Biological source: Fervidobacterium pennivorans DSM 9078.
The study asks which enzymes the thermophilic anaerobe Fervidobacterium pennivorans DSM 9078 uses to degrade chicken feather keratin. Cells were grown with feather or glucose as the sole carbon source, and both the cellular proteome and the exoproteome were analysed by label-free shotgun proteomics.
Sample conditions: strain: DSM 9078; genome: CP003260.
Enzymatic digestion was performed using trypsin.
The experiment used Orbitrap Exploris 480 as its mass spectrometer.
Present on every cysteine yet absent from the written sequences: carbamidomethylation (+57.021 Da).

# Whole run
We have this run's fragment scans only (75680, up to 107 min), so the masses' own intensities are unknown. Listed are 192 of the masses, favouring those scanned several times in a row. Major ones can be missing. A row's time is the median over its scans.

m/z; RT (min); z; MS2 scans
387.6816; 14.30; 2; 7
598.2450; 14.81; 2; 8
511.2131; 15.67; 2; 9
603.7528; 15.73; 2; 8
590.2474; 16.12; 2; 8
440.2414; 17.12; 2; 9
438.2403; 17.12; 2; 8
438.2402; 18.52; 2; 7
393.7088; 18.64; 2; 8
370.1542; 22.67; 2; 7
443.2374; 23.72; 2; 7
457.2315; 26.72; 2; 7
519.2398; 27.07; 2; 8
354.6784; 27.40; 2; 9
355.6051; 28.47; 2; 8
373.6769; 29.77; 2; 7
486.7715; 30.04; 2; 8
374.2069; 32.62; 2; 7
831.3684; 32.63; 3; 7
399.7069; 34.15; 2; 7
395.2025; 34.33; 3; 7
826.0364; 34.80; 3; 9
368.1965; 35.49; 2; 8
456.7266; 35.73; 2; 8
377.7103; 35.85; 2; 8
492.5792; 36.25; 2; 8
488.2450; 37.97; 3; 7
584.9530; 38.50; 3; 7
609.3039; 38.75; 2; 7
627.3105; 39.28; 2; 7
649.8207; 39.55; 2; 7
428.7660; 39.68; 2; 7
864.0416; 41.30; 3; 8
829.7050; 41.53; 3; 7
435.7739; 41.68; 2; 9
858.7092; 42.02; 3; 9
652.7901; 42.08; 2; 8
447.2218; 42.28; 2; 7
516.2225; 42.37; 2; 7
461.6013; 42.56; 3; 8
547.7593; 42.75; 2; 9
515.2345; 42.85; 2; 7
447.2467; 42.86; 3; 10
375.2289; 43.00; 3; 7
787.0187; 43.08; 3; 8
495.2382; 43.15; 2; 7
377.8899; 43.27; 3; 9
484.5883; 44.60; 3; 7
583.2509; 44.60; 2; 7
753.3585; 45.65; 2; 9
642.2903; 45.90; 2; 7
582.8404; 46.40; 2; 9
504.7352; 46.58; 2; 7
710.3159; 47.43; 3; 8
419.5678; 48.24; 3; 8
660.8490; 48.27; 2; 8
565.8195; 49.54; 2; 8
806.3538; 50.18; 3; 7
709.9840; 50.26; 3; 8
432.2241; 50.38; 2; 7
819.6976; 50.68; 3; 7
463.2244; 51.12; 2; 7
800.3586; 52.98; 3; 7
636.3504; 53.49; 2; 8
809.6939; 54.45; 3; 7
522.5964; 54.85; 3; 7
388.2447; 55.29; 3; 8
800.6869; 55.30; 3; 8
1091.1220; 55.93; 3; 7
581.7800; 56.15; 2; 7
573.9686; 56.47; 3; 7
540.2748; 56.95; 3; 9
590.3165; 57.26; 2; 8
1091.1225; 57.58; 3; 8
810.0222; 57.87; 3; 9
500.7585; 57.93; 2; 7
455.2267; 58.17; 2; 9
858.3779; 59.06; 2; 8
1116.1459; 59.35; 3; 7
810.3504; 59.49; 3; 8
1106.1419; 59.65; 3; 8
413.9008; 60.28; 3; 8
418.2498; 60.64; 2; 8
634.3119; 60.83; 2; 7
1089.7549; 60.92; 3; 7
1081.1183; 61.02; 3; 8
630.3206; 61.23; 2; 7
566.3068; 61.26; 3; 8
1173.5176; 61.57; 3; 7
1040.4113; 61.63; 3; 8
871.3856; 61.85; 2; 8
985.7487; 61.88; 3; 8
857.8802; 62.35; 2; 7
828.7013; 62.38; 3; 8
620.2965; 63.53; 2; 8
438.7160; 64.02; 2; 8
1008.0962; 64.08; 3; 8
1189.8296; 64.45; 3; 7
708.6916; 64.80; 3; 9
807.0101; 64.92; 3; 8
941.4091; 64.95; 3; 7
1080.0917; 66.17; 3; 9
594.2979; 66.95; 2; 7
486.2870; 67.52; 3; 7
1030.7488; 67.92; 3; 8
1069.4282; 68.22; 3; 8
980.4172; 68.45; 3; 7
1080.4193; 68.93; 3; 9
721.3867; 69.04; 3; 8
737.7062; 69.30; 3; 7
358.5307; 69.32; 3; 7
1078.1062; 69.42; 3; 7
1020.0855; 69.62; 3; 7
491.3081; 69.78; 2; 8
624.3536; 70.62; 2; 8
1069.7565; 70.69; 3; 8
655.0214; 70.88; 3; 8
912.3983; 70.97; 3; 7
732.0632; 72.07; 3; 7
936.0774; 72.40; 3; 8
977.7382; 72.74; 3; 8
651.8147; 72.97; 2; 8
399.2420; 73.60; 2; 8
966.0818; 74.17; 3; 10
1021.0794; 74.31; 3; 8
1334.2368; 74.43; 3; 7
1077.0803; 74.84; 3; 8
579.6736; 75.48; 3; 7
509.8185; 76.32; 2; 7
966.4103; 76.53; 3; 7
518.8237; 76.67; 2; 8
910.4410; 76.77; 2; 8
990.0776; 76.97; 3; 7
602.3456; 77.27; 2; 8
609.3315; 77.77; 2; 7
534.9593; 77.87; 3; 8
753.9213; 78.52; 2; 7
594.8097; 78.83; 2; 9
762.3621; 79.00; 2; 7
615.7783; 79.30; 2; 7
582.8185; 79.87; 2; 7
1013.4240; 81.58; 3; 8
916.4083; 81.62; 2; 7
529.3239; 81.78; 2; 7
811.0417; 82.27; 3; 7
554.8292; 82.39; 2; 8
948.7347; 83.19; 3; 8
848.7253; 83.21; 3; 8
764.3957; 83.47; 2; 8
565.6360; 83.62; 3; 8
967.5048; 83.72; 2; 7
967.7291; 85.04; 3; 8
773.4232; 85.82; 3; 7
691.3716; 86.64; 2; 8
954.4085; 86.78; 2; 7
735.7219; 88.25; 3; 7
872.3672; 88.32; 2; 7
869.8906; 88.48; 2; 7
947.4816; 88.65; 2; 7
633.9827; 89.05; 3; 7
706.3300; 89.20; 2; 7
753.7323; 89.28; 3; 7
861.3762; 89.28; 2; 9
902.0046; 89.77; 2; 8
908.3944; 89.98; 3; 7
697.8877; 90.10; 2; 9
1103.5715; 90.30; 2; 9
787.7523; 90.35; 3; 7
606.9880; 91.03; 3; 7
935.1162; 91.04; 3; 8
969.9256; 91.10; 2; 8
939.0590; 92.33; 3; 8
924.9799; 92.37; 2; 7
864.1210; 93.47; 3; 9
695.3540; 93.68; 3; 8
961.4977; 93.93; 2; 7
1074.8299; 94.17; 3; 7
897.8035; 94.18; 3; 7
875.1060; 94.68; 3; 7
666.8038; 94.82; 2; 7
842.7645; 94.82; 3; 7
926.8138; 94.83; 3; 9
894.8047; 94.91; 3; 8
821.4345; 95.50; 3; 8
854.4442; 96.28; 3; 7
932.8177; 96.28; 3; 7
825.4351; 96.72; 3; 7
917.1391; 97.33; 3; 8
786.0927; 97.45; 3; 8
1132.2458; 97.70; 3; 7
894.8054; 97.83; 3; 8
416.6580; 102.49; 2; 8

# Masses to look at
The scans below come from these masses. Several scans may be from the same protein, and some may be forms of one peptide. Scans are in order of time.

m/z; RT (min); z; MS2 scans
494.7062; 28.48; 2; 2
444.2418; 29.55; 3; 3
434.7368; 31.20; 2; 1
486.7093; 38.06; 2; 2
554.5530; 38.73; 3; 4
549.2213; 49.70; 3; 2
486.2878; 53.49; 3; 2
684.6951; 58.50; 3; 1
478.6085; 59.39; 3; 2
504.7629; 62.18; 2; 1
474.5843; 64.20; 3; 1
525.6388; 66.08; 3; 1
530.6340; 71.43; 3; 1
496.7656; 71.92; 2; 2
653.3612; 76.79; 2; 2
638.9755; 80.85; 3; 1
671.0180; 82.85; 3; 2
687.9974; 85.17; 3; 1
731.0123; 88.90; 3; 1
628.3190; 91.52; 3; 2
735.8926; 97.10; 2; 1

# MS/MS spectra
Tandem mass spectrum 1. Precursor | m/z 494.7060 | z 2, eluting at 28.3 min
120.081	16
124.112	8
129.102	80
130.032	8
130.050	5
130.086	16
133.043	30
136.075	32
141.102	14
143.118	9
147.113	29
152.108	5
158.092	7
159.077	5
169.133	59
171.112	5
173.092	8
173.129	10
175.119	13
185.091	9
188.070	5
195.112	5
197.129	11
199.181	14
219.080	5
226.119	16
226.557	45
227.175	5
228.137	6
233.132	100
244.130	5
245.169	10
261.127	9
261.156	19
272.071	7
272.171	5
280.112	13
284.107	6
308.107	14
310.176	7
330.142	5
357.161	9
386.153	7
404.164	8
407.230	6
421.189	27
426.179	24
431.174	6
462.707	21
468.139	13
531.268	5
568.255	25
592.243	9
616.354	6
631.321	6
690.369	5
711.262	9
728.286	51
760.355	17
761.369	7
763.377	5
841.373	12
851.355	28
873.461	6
Fragment ions: immonium F at 120.081, y1-H2O at 129.102, y1-NH3 at 130.086, immonium C(cam) at 133.043, y1 at 147.113, b2-CH4SO at 197.129, a2 at 233.132, y2-NH3 at 244.130, b2 at 261.127, y2 at 261.156, b3-CH4SO at 357.161, y3-NH3 at 404.164, y3 at 421.189, precursor-CH4SO^2+ at 462.707, int(CFC) at 468.139, y4 at 568.255, y5-NH3 at 711.262, y5 at 728.286, y6 at 841.373
Ranked matches: {"M(+15.99)ICFCNK": "near certain"}
From: Dehydrogenase (Ferpe_0972, H9UC39)

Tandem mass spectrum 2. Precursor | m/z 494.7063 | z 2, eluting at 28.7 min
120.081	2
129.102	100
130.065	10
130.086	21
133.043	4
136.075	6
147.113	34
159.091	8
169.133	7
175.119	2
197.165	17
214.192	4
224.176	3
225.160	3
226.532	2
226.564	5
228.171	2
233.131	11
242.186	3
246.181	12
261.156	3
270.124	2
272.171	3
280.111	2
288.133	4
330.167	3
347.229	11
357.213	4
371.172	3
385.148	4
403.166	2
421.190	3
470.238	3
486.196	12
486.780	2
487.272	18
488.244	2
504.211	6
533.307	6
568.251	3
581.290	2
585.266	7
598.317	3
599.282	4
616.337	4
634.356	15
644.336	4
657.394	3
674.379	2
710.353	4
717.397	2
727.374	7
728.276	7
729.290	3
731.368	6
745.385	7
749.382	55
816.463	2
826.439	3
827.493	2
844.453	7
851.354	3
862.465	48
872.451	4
Same precursor as scan 1 and at about the same time. The peaks in common include scan 1's y1, y2, y3, y4 and y5.
Fragment ions: immonium F at 120.081, y1-H2O at 129.102, y1-NH3 at 130.086, immonium C(cam) at 133.043, y1 at 147.113, a2 at 233.131, y2 at 261.156, y3 at 421.190, precursor-NH3^2+ at 486.196, y4 at 568.251, y5 at 728.276
Ranked matches: {"M(+15.99)ICFCNK": "near certain"}
From: Dehydrogenase (Ferpe_0972, H9UC39)

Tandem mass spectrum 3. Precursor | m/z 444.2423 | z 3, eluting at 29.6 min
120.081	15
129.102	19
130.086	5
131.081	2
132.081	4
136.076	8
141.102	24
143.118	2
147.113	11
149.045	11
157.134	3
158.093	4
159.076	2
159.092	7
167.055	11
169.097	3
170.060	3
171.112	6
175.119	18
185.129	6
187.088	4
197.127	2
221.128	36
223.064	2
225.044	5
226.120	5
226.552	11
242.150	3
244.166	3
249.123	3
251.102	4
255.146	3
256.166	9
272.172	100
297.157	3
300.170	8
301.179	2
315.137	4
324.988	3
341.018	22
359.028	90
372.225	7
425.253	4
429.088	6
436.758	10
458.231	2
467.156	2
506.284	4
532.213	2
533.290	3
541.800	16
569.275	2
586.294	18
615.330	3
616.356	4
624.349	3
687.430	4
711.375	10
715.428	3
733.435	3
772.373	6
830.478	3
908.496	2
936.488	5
Fragment ions: immonium F at 120.081, y1-H2O at 129.102, y1-NH3 at 130.086, y1 at 147.113, a2 at 221.128, b2 at 249.123, y3 at 372.225, y9^2+ at 506.284, y10-NH3^2+ at 533.290, y10^2+ at 541.800, y11^2+ at 615.330
Ranked matches: {"TFAGLRPESPQK": "very likely"}
From: Dehydrogenase (Ferpe_0972, H9UC39)

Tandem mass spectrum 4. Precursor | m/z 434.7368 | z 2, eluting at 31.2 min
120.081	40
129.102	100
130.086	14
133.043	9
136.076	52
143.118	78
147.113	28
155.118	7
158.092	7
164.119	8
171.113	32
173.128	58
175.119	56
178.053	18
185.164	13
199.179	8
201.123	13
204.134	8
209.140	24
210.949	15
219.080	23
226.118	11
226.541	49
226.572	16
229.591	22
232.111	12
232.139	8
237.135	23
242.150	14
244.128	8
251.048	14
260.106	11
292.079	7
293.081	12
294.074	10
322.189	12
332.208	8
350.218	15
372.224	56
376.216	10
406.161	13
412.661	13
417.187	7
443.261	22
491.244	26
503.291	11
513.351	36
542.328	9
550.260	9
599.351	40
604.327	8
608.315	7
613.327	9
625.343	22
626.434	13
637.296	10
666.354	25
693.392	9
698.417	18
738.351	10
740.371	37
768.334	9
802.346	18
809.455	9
Fragment ions: immonium F at 120.081, y1-NH3 at 158.092, y1 at 175.119, b2-H2O at 226.118, y2 at 232.139, b2 at 244.128, y5-NH3 at 608.315, y5 at 625.343, y6 at 740.371
Ranked matches: {"KDFFVGR": "likely"}
From: Dehydrogenase (Ferpe_0972, H9UC39), if the peptide is right

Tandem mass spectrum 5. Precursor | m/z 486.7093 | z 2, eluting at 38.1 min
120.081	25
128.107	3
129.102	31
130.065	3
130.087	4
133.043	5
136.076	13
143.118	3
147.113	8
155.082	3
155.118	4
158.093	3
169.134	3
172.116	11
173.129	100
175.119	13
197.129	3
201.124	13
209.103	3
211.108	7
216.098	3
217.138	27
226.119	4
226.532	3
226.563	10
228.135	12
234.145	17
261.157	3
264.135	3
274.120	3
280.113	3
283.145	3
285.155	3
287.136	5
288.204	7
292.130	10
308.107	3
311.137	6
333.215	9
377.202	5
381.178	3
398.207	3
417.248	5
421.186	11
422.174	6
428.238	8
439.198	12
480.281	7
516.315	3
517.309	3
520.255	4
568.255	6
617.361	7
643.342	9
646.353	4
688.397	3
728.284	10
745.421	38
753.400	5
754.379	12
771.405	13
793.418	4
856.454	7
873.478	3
Compared with scan 1, this peptide measures about 15.99 Da lighter. The peaks in common include scan 1's y1, y2, y3, y4 and y5.
Fragment ions: immonium F at 120.081, y1-H2O at 129.102, y1-NH3 at 130.087, immonium C(cam) at 133.043, y1 at 147.113, a2 at 217.138, y2 at 261.157, y3 at 421.186, y4 at 568.255, y5 at 728.284
Ranked matches: {"MICFCNK": "near certain"}
From: Dehydrogenase (Ferpe_0972, H9UC39)

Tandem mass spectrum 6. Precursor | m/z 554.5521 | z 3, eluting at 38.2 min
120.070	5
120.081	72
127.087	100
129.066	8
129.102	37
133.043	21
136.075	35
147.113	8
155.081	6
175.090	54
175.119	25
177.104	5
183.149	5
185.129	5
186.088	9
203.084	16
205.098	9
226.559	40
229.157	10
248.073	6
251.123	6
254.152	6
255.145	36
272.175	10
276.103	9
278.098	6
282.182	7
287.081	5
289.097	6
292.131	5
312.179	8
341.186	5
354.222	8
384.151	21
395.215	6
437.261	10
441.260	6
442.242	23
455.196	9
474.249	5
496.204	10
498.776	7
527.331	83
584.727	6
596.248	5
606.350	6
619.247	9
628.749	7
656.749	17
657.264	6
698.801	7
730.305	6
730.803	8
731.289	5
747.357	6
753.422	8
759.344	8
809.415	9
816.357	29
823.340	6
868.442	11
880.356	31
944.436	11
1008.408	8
Fragment ions: immonium F at 120.081, immonium C(cam) at 133.043, a2 at 175.090, y1 at 175.119, b2 at 203.084, int(FGS) at 292.131, y2 at 312.179, y3-CH4SO at 395.215, y8-NH3^2+ at 496.204, y9^2+ at 584.727, y4 at 619.247, y11^2+ at 656.749, y7-CH4SO at 816.357, y6 at 823.340, y7 at 880.356, y8 at 1008.408
Ranked matches: {"AMFGSCQGGFCM(+15.99)HR": "near certain"}
From: Dehydrogenase (Ferpe_0972, H9UC39)

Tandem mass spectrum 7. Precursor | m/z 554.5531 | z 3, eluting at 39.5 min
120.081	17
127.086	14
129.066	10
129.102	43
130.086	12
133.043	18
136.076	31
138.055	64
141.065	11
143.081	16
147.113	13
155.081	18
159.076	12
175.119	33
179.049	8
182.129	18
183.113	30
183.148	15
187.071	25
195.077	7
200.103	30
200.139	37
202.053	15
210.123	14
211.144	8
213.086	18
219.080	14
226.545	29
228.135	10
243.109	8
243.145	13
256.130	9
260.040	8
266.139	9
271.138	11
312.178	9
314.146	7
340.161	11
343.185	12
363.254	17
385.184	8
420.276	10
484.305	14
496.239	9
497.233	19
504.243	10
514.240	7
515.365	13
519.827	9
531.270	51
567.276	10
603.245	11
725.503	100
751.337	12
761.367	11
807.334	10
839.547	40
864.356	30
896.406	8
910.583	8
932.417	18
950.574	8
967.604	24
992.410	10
Fragment ions: immonium F at 120.081, immonium C(cam) at 133.043, b2-CH4SO at 155.081, y1 at 175.119, b2 at 219.080, y2 at 312.178, y4 at 603.245, y6 at 807.334, y7 at 864.356, y8 at 992.410
Ranked matches: {"AM(+15.99)FGSCQGGFCMHR": "very likely"}
From: Dehydrogenase (Ferpe_0972, H9UC39)

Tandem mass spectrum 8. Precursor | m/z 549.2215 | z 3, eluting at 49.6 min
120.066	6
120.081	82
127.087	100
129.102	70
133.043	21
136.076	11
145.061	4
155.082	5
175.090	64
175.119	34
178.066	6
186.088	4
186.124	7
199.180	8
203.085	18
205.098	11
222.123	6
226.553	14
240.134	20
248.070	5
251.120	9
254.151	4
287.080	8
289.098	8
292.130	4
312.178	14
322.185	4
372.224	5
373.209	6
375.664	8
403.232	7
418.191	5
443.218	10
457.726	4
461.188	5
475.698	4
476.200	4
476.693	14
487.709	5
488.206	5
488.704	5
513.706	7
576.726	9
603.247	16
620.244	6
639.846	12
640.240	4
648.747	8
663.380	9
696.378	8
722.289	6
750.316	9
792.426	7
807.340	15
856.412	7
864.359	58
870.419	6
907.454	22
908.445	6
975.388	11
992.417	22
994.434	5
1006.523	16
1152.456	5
Compared with scan 6, this peptide measures about 15.99 Da lighter. The peaks in common include scan 6's b2, y1 and y2. Shifted by that mass, divided by the ion's charge: scan 6's y4 to 603.247, y6 to 807.340, y7 to 864.359, y8 to 992.417, y9^2+ to 576.726.
Fragment ions: immonium F at 120.081, immonium C(cam) at 133.043, int(GS) at 145.061, a2 at 175.090, y1 at 175.119, int(QG) at 186.088, b2 at 203.085, int(FG) at 205.098, int(SC) at 248.070, int(CQ) at 289.098, int(FGS) at 292.130, y2 at 312.178, y5^2+ at 375.664, y3 at 443.218, b5-H2O at 476.200, y9^2+ at 576.726, y4 at 603.247, y10^2+ at 620.244, y11-NH3^2+ at 640.240, y11^2+ at 648.747, y12^2+ at 722.289, y5 at 750.316, y6 at 807.340, y7 at 864.359, y8-NH3 at 975.388, y8 at 992.417, y9 at 1152.456
Ranked matches: {"AMFGSCQGGFCMHR": "near certain"}
From: Dehydrogenase (Ferpe_0972, H9UC39)

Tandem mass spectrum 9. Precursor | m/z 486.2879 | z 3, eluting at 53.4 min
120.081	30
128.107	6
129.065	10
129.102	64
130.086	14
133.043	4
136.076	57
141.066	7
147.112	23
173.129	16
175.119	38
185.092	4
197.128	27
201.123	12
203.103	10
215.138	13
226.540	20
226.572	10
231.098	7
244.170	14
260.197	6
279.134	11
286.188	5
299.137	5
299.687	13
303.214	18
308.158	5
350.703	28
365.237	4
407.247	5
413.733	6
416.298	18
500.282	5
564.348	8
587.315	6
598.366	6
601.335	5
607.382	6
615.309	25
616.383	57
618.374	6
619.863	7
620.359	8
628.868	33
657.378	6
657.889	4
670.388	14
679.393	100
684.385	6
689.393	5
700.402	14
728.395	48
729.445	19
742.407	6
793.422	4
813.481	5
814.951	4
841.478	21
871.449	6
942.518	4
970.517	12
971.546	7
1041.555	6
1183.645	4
Fragment ions: a2 at 173.129, y1 at 175.119, b2 at 201.123, int(TE-CO) at 203.103, int(TE) at 231.098, y4^2+ at 244.170, y2-NH3 at 286.188, y5-H2O^2+ at 299.687, y2 at 303.214, b5^2+ at 308.158, y6^2+ at 365.237, y3 at 416.298, y9^2+ at 564.348, a5 at 587.315, y5-H2O at 598.366, b5 at 615.309, y5 at 616.383, y10-H2O^2+ at 619.863, y10-NH3^2+ at 620.359, y10^2+ at 628.868, y11-H2O^2+ at 670.388, y11^2+ at 679.393, a6 at 700.402, b6 at 728.395, a7 at 813.481, b7 at 841.478, b8 at 970.517, b9 at 1041.555
Ranked matches: {"VTEREILEAIKR": "near certain"}
From: Dehydrogenase (Ferpe_0972, H9UC39)

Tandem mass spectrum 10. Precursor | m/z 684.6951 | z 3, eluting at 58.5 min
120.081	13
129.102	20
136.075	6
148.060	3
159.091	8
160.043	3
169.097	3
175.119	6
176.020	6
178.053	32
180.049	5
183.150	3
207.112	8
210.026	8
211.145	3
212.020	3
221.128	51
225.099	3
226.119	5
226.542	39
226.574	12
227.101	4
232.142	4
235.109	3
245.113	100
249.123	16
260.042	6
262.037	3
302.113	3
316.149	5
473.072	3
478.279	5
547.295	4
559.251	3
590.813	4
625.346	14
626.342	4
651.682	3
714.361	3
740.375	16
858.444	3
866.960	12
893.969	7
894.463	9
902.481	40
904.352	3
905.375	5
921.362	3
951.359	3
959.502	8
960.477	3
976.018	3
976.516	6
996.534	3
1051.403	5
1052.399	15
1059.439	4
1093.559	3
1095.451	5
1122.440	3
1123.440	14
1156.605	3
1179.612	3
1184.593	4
Compared with scan 3, this peptide measures about 721.36 Da heavier. Recurring here: scan 3's b2. Shifted by that mass, divided by the ion's charge: that scan's y9^2+ to 866.960 (y15^2+ here), y10^2+ to 902.481 (y16^2+ here), y11^2+ to 976.018 (y17^2+ here).
Fragment ions: immonium F at 120.081, y1 at 175.119, a2 at 221.128, y2 at 232.142, b2 at 249.123, y4 at 478.279, y9^2+ at 547.295, y10^2+ at 590.813, y5 at 625.346, b13^2+ at 714.361, y6 at 740.375, y15-NH3^2+ at 858.444, y15^2+ at 866.960, y16-NH3^2+ at 893.969, y16-NH3^2+ M+1 at 894.463, y16^2+ at 902.481, b9 at 959.502, y17^2+ at 976.018, y17^2+ M+1 at 976.516, y8 at 996.534, b11 at 1184.593
Ranked matches: {"TFAGLRPESPQKDFFVGR": "near certain"}
From: Dehydrogenase (Ferpe_0972, H9UC39)

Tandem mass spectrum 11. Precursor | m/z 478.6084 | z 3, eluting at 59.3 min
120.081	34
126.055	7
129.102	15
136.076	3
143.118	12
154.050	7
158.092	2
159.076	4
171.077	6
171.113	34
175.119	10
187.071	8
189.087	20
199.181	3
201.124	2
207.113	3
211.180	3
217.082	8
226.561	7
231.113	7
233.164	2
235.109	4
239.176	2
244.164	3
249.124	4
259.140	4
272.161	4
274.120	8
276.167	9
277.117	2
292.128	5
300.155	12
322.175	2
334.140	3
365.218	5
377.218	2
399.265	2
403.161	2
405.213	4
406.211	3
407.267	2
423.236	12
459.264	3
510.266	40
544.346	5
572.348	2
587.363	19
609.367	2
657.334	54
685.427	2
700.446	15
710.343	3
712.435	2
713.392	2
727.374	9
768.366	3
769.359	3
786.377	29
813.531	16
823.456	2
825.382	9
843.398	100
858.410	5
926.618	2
Fragment ions: immonium F at 120.081, y1-H2O at 129.102, a2 at 189.087, b2 at 217.082, y7^2+ at 407.267, y10-NH3^2+ at 572.348, y5 at 587.363, y11^2+ at 609.367, y6 at 700.446, y7 at 813.531, y8 at 926.618
Ranked matches: {"SEGSFILLGQVRK": "very likely"}
From: Dehydrogenase (Ferpe_0972, H9UC39)

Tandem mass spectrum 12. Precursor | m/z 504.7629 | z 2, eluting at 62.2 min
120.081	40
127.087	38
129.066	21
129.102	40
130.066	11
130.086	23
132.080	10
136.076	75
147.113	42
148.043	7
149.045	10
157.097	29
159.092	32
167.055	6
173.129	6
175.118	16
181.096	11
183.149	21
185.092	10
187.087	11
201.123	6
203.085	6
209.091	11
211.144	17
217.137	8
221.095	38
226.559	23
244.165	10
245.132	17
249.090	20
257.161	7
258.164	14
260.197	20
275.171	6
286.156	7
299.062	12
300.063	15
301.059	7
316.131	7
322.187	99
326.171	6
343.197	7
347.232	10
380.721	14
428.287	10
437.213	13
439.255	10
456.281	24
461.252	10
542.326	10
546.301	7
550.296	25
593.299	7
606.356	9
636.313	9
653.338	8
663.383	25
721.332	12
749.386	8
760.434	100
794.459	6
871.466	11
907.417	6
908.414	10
Fragment ions: immonium F at 120.081, y1 at 175.118, b2-CH4SO at 185.092, a2 at 221.095, b2 at 249.090, y2 at 322.187, y6^2+ at 380.721, y3 at 437.213, int(PLID) at 439.255, y4 at 550.296, y5 at 663.383, y6 at 760.434
Ranked matches: {"M(+15.99)TPLIDFR": "near certain"}
From: Dehydrogenase (Ferpe_0972, H9UC39)

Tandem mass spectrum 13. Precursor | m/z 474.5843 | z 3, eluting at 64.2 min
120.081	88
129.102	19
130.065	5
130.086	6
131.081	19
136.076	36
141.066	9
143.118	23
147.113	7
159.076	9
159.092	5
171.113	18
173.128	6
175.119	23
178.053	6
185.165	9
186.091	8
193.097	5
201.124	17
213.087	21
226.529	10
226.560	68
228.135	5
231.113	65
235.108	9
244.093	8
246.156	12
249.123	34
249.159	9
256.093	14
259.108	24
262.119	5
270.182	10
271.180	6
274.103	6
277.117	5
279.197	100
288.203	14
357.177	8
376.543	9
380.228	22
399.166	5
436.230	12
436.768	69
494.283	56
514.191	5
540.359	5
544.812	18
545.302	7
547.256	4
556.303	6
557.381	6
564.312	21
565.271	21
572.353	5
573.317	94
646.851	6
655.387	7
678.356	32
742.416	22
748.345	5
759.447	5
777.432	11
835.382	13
Fragment ions: immonium F at 120.081, int(GT-CO) at 131.081, int(GT-H2O) at 141.066, int(GT) at 159.076, int(IS-CO) at 173.128, y1 at 175.119, int(IS) at 201.124, a2 at 249.123, int(GTD-H2O) at 256.093, b2-H2O at 259.108, int(GTD) at 274.103, b2 at 277.117, y4^2+ at 279.197, y2 at 288.203, y6^2+ at 380.228, y7^2+ at 436.768, y8^2+ at 494.283, y4-NH3 at 540.359, y10-H2O^2+ at 564.312, y10^2+ at 573.317, y11^2+ at 646.851, y5-NH3 at 655.387, y6-NH3 at 742.416, y6 at 759.447
Ranked matches: {"EFGTDISDIRLR": "near certain"}
From: Dehydrogenase (Ferpe_0972, H9UC39)
Further peaks fit a co-eluting peptide: GIVLEGFGR/2 at m/z 474.27, with b2 at 171.113, b3 at 270.182, y4 at 436.230, y5 at 565.271, y6 at 678.356

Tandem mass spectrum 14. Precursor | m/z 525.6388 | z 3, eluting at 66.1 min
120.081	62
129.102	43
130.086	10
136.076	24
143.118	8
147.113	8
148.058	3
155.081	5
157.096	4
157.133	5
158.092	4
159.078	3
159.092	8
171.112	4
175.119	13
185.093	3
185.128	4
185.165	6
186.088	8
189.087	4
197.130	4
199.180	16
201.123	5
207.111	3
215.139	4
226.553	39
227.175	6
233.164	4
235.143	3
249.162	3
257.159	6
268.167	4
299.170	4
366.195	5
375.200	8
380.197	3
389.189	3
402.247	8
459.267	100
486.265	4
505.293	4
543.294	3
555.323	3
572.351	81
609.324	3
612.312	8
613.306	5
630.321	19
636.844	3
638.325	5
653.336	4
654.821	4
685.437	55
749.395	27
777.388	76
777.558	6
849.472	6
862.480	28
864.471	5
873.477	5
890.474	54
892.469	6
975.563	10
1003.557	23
Fragment ions: immonium F at 120.081, int(LG-CO) at 143.118, y1-NH3 at 158.092, int(LG) at 171.112, y1 at 175.119, int(GQ) at 186.088, int(IL-CO) at 199.180, int(IL) at 227.175, y2-NH3 at 257.159, int(LGQ) at 299.170, b7-H2O^2+ at 380.197, y3 at 402.247, y4 at 459.267, b4 at 486.265, y5-NH3 at 555.323, y5 at 572.351, b6-H2O at 612.312, b6 at 630.321, y6 at 685.437, a7 at 749.395, b7 at 777.388, a8 at 862.480, b8 at 890.474, a9 at 975.563, b9 at 1003.557
Ranked matches: {"LRSEGSFILLGQVR": "near certain"}
From: Dehydrogenase (Ferpe_0972, H9UC39)

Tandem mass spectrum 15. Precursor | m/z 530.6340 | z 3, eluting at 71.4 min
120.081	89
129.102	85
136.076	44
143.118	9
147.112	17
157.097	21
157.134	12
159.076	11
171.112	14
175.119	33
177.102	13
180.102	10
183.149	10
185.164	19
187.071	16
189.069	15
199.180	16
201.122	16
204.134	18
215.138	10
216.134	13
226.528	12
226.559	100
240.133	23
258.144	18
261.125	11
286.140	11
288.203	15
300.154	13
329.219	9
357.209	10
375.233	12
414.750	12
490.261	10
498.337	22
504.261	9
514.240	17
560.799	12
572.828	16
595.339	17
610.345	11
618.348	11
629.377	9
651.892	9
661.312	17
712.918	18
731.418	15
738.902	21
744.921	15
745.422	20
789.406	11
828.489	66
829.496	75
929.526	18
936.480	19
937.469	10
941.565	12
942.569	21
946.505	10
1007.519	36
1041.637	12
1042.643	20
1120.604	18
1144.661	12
Fragment ions: immonium F at 120.081, a2 at 143.118, b2 at 171.112, y1 at 175.119, b3-H2O at 240.133, b3 at 258.144, y2 at 288.203, y8^2+ at 504.261, y9^2+ at 560.799, y10^2+ at 610.345, y5 at 661.312, y13^2+ at 738.902, y6 at 789.406, y7 at 936.480, y8 at 1007.519, y9 at 1120.604
Ranked matches: {"IGSLVLAFKDEEIR": "toss-up", "IGSLVLAFKDEELR": "toss-up"}
The I/L forms fit the peaks equally well.
From: Dehydrogenase (Ferpe_0972, H9UC39)

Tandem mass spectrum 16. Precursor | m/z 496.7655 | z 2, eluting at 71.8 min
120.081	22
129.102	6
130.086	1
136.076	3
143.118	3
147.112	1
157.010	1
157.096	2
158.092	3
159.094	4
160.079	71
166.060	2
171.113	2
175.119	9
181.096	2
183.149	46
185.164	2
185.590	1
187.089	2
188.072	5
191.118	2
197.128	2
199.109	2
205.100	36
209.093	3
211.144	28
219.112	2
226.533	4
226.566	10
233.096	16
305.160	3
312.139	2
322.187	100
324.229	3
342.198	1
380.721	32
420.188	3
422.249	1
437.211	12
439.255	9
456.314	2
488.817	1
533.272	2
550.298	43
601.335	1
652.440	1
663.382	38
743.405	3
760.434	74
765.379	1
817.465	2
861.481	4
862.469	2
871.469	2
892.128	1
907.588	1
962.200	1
Compared with scan 12, this peptide measures about 15.99 Da lighter. The peaks in common include scan 12's y1, y2, y3, y4, y5, y6 and y6^2+. Shifted by that mass: that scan's b2 to 233.096.
Fragment ions: immonium F at 120.081, y1-NH3 at 158.092, int(TP-CO) at 171.113, y1 at 175.119, int(TP-H2O) at 181.096, int(PL-CO) at 183.149, int(TP) at 199.109, a2 at 205.100, int(PL) at 211.144, b2 at 233.096, y2-NH3 at 305.160, b3-H2O at 312.139, y2 at 322.187, int(PLI) at 324.229, y6^2+ at 380.721, y3-NH3 at 420.188, y3 at 437.211, int(PLID) at 439.255, y4-NH3 at 533.272, y4 at 550.298, y5 at 663.382, y6-NH3 at 743.405, y6 at 760.434, y7 at 861.481
Ranked matches: {"MTPLIDFR": "near certain"}
From: Dehydrogenase (Ferpe_0972, H9UC39)

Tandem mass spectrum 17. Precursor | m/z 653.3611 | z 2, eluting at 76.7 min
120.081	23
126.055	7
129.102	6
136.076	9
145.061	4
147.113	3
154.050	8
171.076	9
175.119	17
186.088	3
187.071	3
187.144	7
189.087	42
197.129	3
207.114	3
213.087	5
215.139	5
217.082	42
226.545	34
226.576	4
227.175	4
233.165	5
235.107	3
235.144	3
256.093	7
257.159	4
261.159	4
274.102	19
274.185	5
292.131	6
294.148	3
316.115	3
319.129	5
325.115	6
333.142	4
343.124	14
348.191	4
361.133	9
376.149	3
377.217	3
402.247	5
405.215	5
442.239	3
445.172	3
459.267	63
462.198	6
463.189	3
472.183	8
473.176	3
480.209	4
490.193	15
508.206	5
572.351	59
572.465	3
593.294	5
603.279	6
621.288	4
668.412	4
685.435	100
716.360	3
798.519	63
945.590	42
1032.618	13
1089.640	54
Compared with scan 11, the neutral mass is about 128.10 Da lighter. Shared peaks include that scan's b2. Shifted by that mass: scan 11's y5 to 459.267 (y4 here), y6 to 572.351 (y5 here), y7 to 685.435 (y6 here), y8 to 798.519 (y7 here).
Fragment ions: immonium F at 120.081, int(GS) at 145.061, y1 at 175.119, int(GQ) at 186.088, int(EG) at 187.071, a2 at 189.087, int(SF-CO) at 207.114, b2 at 217.082, int(IL) at 227.175, int(FI-CO) at 233.165, int(SF) at 235.107, b3-H2O at 256.093, y2-NH3 at 257.159, int(FI) at 261.159, b3 at 274.102, y2 at 274.185, int(GSF) at 292.131, a4 at 333.142, b4-H2O at 343.124, int(SFI) at 348.191, b4 at 361.133, y3 at 402.247, int(GSFI) at 405.215, y4-NH3 at 442.239, y4 at 459.267, a5 at 480.209, b5-H2O at 490.193, b5 at 508.206, y5 at 572.351, a6 at 593.294, b6-H2O at 603.279, b6 at 621.288, y6-NH3 at 668.412, y6 at 685.435, b7-H2O at 716.360, y7 at 798.519, y8 at 945.590, y9 at 1032.618, y10 at 1089.640
Ranked matches: {"SEGSFILLGQVR": "near certain"}
From: Dehydrogenase (Ferpe_0972, H9UC39)

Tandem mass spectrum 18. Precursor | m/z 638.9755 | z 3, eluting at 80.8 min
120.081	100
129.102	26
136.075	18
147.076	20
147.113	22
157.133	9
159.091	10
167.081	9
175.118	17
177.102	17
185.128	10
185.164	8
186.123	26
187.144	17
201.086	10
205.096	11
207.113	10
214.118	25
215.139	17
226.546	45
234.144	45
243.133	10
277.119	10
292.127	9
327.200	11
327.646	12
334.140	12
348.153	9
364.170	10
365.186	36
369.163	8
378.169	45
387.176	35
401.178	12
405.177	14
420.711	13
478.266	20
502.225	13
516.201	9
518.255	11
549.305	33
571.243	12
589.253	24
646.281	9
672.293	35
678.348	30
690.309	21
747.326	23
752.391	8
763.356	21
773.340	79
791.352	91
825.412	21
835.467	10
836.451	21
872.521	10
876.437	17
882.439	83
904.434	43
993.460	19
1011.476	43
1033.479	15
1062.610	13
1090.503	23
Fragment ions: immonium F at 120.081, y1-H2O at 129.102, y1 at 147.113, int(AL-CO) at 157.133, int(GF-CO) at 177.102, int(AL) at 185.128, int(TL-CO) at 187.144, int(EA) at 201.086, int(GF) at 205.096, int(TL) at 215.139, y2 at 234.144, int(LE) at 243.133, int(FE) at 277.119, int(EGF) at 334.140, y3-NH3 at 348.153, y3 at 365.186, b7-H2O^2+ at 387.176, b3 at 401.178, int(GFEA) at 405.177, y4 at 478.266, b4 at 502.225, y5 at 549.305, b5-H2O at 571.243, b5 at 589.253, b6-H2O at 672.293, y6 at 678.348, b6 at 690.309, a7 at 763.356, b7-H2O at 773.340, b7 at 791.352, y7 at 825.412, a8 at 876.437, y8 at 882.439, b8 at 904.434, y9-H2O at 993.460, y9 at 1011.476, b9 at 1033.479, b10 at 1090.503
Ranked matches: {"REDTSTTLEGFEALMSK": "near certain"}
From: Dehydrogenase (Ferpe_0972, H9UC39)

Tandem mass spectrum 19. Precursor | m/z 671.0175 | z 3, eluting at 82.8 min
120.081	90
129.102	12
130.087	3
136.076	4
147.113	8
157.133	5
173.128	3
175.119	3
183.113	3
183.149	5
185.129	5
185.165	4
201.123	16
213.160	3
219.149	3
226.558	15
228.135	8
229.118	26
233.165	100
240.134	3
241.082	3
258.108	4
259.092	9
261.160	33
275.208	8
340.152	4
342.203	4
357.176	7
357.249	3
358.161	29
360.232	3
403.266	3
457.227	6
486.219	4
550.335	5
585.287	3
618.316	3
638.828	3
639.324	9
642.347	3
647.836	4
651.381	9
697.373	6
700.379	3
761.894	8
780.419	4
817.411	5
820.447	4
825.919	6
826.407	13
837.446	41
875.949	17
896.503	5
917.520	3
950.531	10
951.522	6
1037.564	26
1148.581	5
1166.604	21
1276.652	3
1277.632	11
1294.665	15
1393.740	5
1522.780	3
Fragment ions: immonium F at 120.081, y1-H2O at 129.102, y1-NH3 at 130.087, y1 at 147.113, int(SI-CO) at 173.128, int(SI-H2O) at 183.113, int(IV-CO) at 185.165, int(SI) at 201.123, int(IV) at 213.160, int(VQ) at 228.135, int(VE) at 229.118, a2 at 233.165, int(EE-H2O) at 241.082, int(QE) at 258.108, int(EE) at 259.092, b2 at 261.160, y2 at 275.208, int(VEE-H2O) at 340.152, int(IVE) at 342.203, int(EVQ) at 357.176, int(VEE) at 358.161, b3 at 360.232, y3 at 403.266, int(VEEV) at 457.227, int(EEVQ) at 486.219, y4 at 550.335, b5 at 618.316, y11-H2O^2+ at 638.828, y11-NH3^2+ at 639.324, y11^2+ at 647.836, y5 at 651.381, y12^2+ at 697.373, y13^2+ at 761.894, y6 at 780.419, y14-H2O^2+ at 817.411, y14^2+ at 826.407, y7 at 837.446, y15^2+ at 875.949, y8 at 950.531, y9 at 1037.564, y10-H2O at 1148.581, y10 at 1166.604, y11-H2O at 1276.652, y11-NH3 at 1277.632, y11 at 1294.665, y12 at 1393.740, y13 at 1522.780
Ranked matches: {"FIVEEVQESIGETFQKK": "near certain"}
From: Dehydrogenase (Ferpe_0972, H9UC39)

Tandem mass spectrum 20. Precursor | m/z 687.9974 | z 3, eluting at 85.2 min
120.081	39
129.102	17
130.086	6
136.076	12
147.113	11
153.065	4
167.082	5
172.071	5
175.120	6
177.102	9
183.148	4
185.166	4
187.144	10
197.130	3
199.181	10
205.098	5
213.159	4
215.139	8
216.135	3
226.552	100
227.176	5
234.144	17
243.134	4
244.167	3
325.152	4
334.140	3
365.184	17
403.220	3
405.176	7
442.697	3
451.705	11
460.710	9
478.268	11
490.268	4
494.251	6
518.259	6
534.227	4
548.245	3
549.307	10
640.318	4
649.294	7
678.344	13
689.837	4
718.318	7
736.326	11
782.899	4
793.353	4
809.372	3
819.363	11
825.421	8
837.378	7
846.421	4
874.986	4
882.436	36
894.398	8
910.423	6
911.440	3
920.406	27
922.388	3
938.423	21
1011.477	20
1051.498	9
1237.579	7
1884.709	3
Compared with scan 18, this peptide measures about 147.07 Da heavier. Recurring here: scan 18's y2, y3, y4, y5, y6, y7, y8 and y9. Shifted by that mass: scan 18's b3 to 548.245 (b4 here), b4 to 649.294 (b5 here), b5 to 736.326 (b6 here), b6 to 837.378 (b7 here), b7 to 938.423 (b8 here).
Fragment ions: immonium F at 120.081, y1-H2O at 129.102, y1-NH3 at 130.086, y1 at 147.113, int(GF-CO) at 177.102, int(TL-CO) at 187.144, int(TL-H2O) at 197.130, int(GF) at 205.098, int(TL) at 215.139, y2-H2O at 216.135, y2 at 234.144, int(LE) at 243.134, b5^2+ at 325.152, int(EGF) at 334.140, y3 at 365.184, int(STTL) at 403.220, int(GFEA) at 405.176, b8-H2O^2+ at 460.710, y4 at 478.268, b4 at 548.245, y5 at 549.307, b5 at 649.294, y6 at 678.344, b6-H2O at 718.318, b6 at 736.326, b7-H2O at 819.363, y7 at 825.421, b7 at 837.378, y8 at 882.436, a8 at 910.423, b8-H2O at 920.406, b8 at 938.423, y9 at 1011.477, b9 at 1051.498, b11 at 1237.579
Ranked matches: {"FREDTSTTLEGFEALMSK": "near certain"}
From: Dehydrogenase (Ferpe_0972, H9UC39)

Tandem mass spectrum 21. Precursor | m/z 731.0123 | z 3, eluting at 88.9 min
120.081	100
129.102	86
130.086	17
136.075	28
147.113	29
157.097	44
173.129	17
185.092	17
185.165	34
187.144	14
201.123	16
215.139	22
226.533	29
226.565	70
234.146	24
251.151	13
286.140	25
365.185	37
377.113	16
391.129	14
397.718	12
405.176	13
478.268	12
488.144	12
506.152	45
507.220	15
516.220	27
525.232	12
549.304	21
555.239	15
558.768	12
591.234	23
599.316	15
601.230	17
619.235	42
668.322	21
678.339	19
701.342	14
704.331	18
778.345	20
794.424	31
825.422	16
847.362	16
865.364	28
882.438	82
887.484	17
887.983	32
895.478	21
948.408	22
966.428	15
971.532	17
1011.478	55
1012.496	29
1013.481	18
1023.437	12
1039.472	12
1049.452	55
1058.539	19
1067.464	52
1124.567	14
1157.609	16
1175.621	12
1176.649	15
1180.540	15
Against scan 20, the neutral mass is about 129.04 Da heavier. The peaks in common include scan 20's y2, y3, y4, y5, y6, y7, y8 and y9. Moved by the same mass: that scan's b5 to 778.345 (b6 here), b6 to 865.364 (b7 here), b7 to 966.428 (b8 here), b8 to 1067.464 (b9 here), b9 to 1180.540 (b10 here).
Fragment ions: immonium F at 120.081, y1-H2O at 129.102, y1-NH3 at 130.086, y1 at 147.113, y2 at 234.146, y3 at 365.185, int(GFEA) at 405.176, y4 at 478.268, b9-H2O^2+ at 525.232, y5 at 549.304, y6 at 678.339, b6 at 778.345, y7 at 825.422, b7-H2O at 847.362, b7 at 865.364, y8 at 882.438, b8-H2O at 948.408, b8 at 966.428, y9 at 1011.478, a9 at 1039.472, b9-H2O at 1049.452, b9 at 1067.464, y10 at 1124.567, b10 at 1180.540
Ranked matches: {"EFREDTSTTLEGFEALMSK": "near certain"}
From: Dehydrogenase (Ferpe_0972, H9UC39)

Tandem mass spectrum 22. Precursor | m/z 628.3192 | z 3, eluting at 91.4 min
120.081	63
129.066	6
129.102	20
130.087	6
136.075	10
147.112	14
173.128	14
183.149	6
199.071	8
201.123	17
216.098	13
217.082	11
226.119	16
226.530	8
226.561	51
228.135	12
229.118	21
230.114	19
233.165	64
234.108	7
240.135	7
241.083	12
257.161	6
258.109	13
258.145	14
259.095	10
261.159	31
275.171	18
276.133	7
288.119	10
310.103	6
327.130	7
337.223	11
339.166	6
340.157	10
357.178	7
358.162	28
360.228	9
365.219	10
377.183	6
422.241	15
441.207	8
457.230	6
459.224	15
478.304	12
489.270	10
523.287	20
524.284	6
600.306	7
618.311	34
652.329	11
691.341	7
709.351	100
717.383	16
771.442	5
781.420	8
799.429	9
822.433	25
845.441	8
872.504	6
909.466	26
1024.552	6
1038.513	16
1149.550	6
Relative to scan 19, this peptide measures about 128.09 Da lighter. Recurring here: scan 19's b2, b3, b5 and y1. Shifted by that mass: that scan's y3 to 275.171 (y2 here), y4 to 422.241 (y3 here), y5 to 523.287 (y4 here), y6 to 652.329 (y5 here), y7 to 709.351 (y6 here).
Fragment ions: immonium F at 120.081, y1-H2O at 129.102, y1-NH3 at 130.087, y1 at 147.112, int(SI-CO) at 173.128, int(ES-H2O) at 199.071, int(SI) at 201.123, int(ES) at 217.082, int(VQ) at 228.135, int(VE) at 229.118, int(QE-CO) at 230.114, a2 at 233.165, y2-H2O at 257.161, int(QE) at 258.109, y2-NH3 at 258.145, b2 at 261.159, y2 at 275.171, int(FQ) at 276.133, int(GET) at 288.119, int(EVQ-H2O) at 339.166, int(EVQ) at 357.178, int(VEE) at 358.162, b3 at 360.228, int(TFQ) at 377.183, y3 at 422.241, int(VEEV) at 457.230, b4 at 489.270, y4 at 523.287, b5-H2O at 600.306, b5 at 618.311, y5 at 652.329, y6-H2O at 691.341, y6 at 709.351, b6 at 717.383, y7 at 822.433, b7 at 845.441, y8 at 909.466, y9 at 1038.513, y10-NH3 at 1149.550
Ranked matches: {"FIVEEVQESIGETFQK": "near certain"}
From: Dehydrogenase (Ferpe_0972, H9UC39)

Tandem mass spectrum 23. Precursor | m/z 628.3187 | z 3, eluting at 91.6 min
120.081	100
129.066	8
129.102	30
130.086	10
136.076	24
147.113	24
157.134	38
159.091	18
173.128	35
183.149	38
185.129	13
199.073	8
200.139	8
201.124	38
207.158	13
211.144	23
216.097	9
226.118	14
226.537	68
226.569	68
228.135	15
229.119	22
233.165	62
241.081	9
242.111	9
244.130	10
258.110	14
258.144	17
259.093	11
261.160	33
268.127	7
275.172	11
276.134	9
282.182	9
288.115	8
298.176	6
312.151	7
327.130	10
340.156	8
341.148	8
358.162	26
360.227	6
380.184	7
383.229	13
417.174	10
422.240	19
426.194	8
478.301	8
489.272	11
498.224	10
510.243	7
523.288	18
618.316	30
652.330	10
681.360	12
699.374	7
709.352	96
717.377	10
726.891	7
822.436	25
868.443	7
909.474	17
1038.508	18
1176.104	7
Same precursor as scan 22 and at about the same time. The peaks in common include that scan's y2, y3, y4, y5, y6, y7, y8 and y9.
Fragment ions: immonium F at 120.081, y1-H2O at 129.102, y1-NH3 at 130.086, y1 at 147.113, int(SI-CO) at 173.128, int(VQ-CO) at 200.139, int(SI) at 201.124, int(VQ) at 228.135, int(VE) at 229.119, a2 at 233.165, int(EE-H2O) at 241.081, int(QE) at 258.110, y2-NH3 at 258.144, int(EE) at 259.093, b2 at 261.160, y2 at 275.172, int(FQ) at 276.134, int(VEE) at 358.162, b3 at 360.227, y3 at 422.240, b4 at 489.272, y4 at 523.288, b5 at 618.316, y5 at 652.330, b6-H2O at 699.374, y6 at 709.352, b6 at 717.377, y7 at 822.436, y15^2+ at 868.443, y8 at 909.474, y9 at 1038.508
Ranked matches: {"FIVEEVQESIGETFQK": "near certain"}
From: Dehydrogenase (Ferpe_0972, H9UC39)

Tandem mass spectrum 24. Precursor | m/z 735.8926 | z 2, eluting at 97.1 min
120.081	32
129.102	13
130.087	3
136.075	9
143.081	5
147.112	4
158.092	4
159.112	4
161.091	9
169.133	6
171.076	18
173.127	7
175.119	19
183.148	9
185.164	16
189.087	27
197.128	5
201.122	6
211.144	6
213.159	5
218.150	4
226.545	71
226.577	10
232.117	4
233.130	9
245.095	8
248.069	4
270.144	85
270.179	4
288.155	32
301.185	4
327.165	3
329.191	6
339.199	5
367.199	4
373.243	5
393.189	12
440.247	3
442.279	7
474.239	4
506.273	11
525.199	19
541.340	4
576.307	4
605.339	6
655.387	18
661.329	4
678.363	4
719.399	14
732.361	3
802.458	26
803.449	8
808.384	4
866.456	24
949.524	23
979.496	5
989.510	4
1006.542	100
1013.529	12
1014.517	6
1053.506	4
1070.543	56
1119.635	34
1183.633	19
Fragment ions: immonium F at 120.081, y1-NH3 at 158.092, a2 at 161.091, b2-H2O at 171.076, y1 at 175.119, int(VI-CO) at 185.164, b2 at 189.087, int(VI) at 213.159, b3-H2O at 270.144, int(VIG) at 270.179, b3 at 288.155, y3-CH4SO at 329.191, y3 at 393.189, b5-H2O at 440.247, y4-CH4SO at 442.279, y4 at 506.273, b6 at 605.339, y6-CH4SO at 655.387, y6 at 719.399, y7-CH4SO at 802.458, b8 at 866.456, y8-CH4SO at 949.524, y9-CH4SO at 1006.542, y8 at 1013.529, y9-NH3 at 1053.506, y9 at 1070.543, y10-CH4SO at 1119.635, y10 at 1183.633
Ranked matches: {"TSVIGFFNVIAM(+15.99)R": "near certain"}
From: Dehydrogenase (Ferpe_0972, H9UC39)

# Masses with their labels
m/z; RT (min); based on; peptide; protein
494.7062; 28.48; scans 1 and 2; M(+15.99)ICFCNK; Dehydrogenase (H9UC39)
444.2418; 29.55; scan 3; TFAGLRPESPQK; Dehydrogenase (H9UC39)
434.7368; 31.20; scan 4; KDFFVGR (uncertain); Dehydrogenase (H9UC39), if the peptide is right
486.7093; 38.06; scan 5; MICFCNK; Dehydrogenase (H9UC39)
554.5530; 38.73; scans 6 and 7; AMFGSCQGGFCM(+15.99)HR; Dehydrogenase (H9UC39)
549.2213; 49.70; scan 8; AMFGSCQGGFCMHR; Dehydrogenase (H9UC39)
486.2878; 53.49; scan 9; VTEREILEAIKR; Dehydrogenase (H9UC39)
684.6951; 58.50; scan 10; TFAGLRPESPQKDFFVGR; Dehydrogenase (H9UC39)
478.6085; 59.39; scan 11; SEGSFILLGQVRK; Dehydrogenase (H9UC39)
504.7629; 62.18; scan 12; M(+15.99)TPLIDFR; Dehydrogenase (H9UC39)
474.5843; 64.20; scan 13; EFGTDISDIRLR; Dehydrogenase (H9UC39)
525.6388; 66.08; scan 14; LRSEGSFILLGQVR; Dehydrogenase (H9UC39)
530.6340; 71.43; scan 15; IGSLVLAFKDEEIR (I or L uncertain); Dehydrogenase (H9UC39)
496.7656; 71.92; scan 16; MTPLIDFR; Dehydrogenase (H9UC39)
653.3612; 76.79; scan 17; SEGSFILLGQVR; Dehydrogenase (H9UC39)
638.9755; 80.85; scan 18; REDTSTTLEGFEALMSK; Dehydrogenase (H9UC39)
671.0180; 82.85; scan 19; FIVEEVQESIGETFQKK; Dehydrogenase (H9UC39)
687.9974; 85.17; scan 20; FREDTSTTLEGFEALMSK; Dehydrogenase (H9UC39)
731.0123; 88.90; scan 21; EFREDTSTTLEGFEALMSK; Dehydrogenase (H9UC39)
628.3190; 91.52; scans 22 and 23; FIVEEVQESIGETFQK; Dehydrogenase (H9UC39)
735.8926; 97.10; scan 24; TSVIGFFNVIAM(+15.99)R; Dehydrogenase (H9UC39)

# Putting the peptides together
- Scans 1, 2, 3, 5, 6, 7, 8, 9, 10, 11, 12, 13, 14, 15, 16, 17, 18, 19, 20, 21, 22, 23 and 24: 17 peptides of Dehydrogenase (Ferpe_0972, H9UC39). These scans cover residues 84-97, 276-294, 298-305, 310-340, 353-369, 403-421, 435-448 and 456-480 of its 480 residues. Scan 4 may belong here too.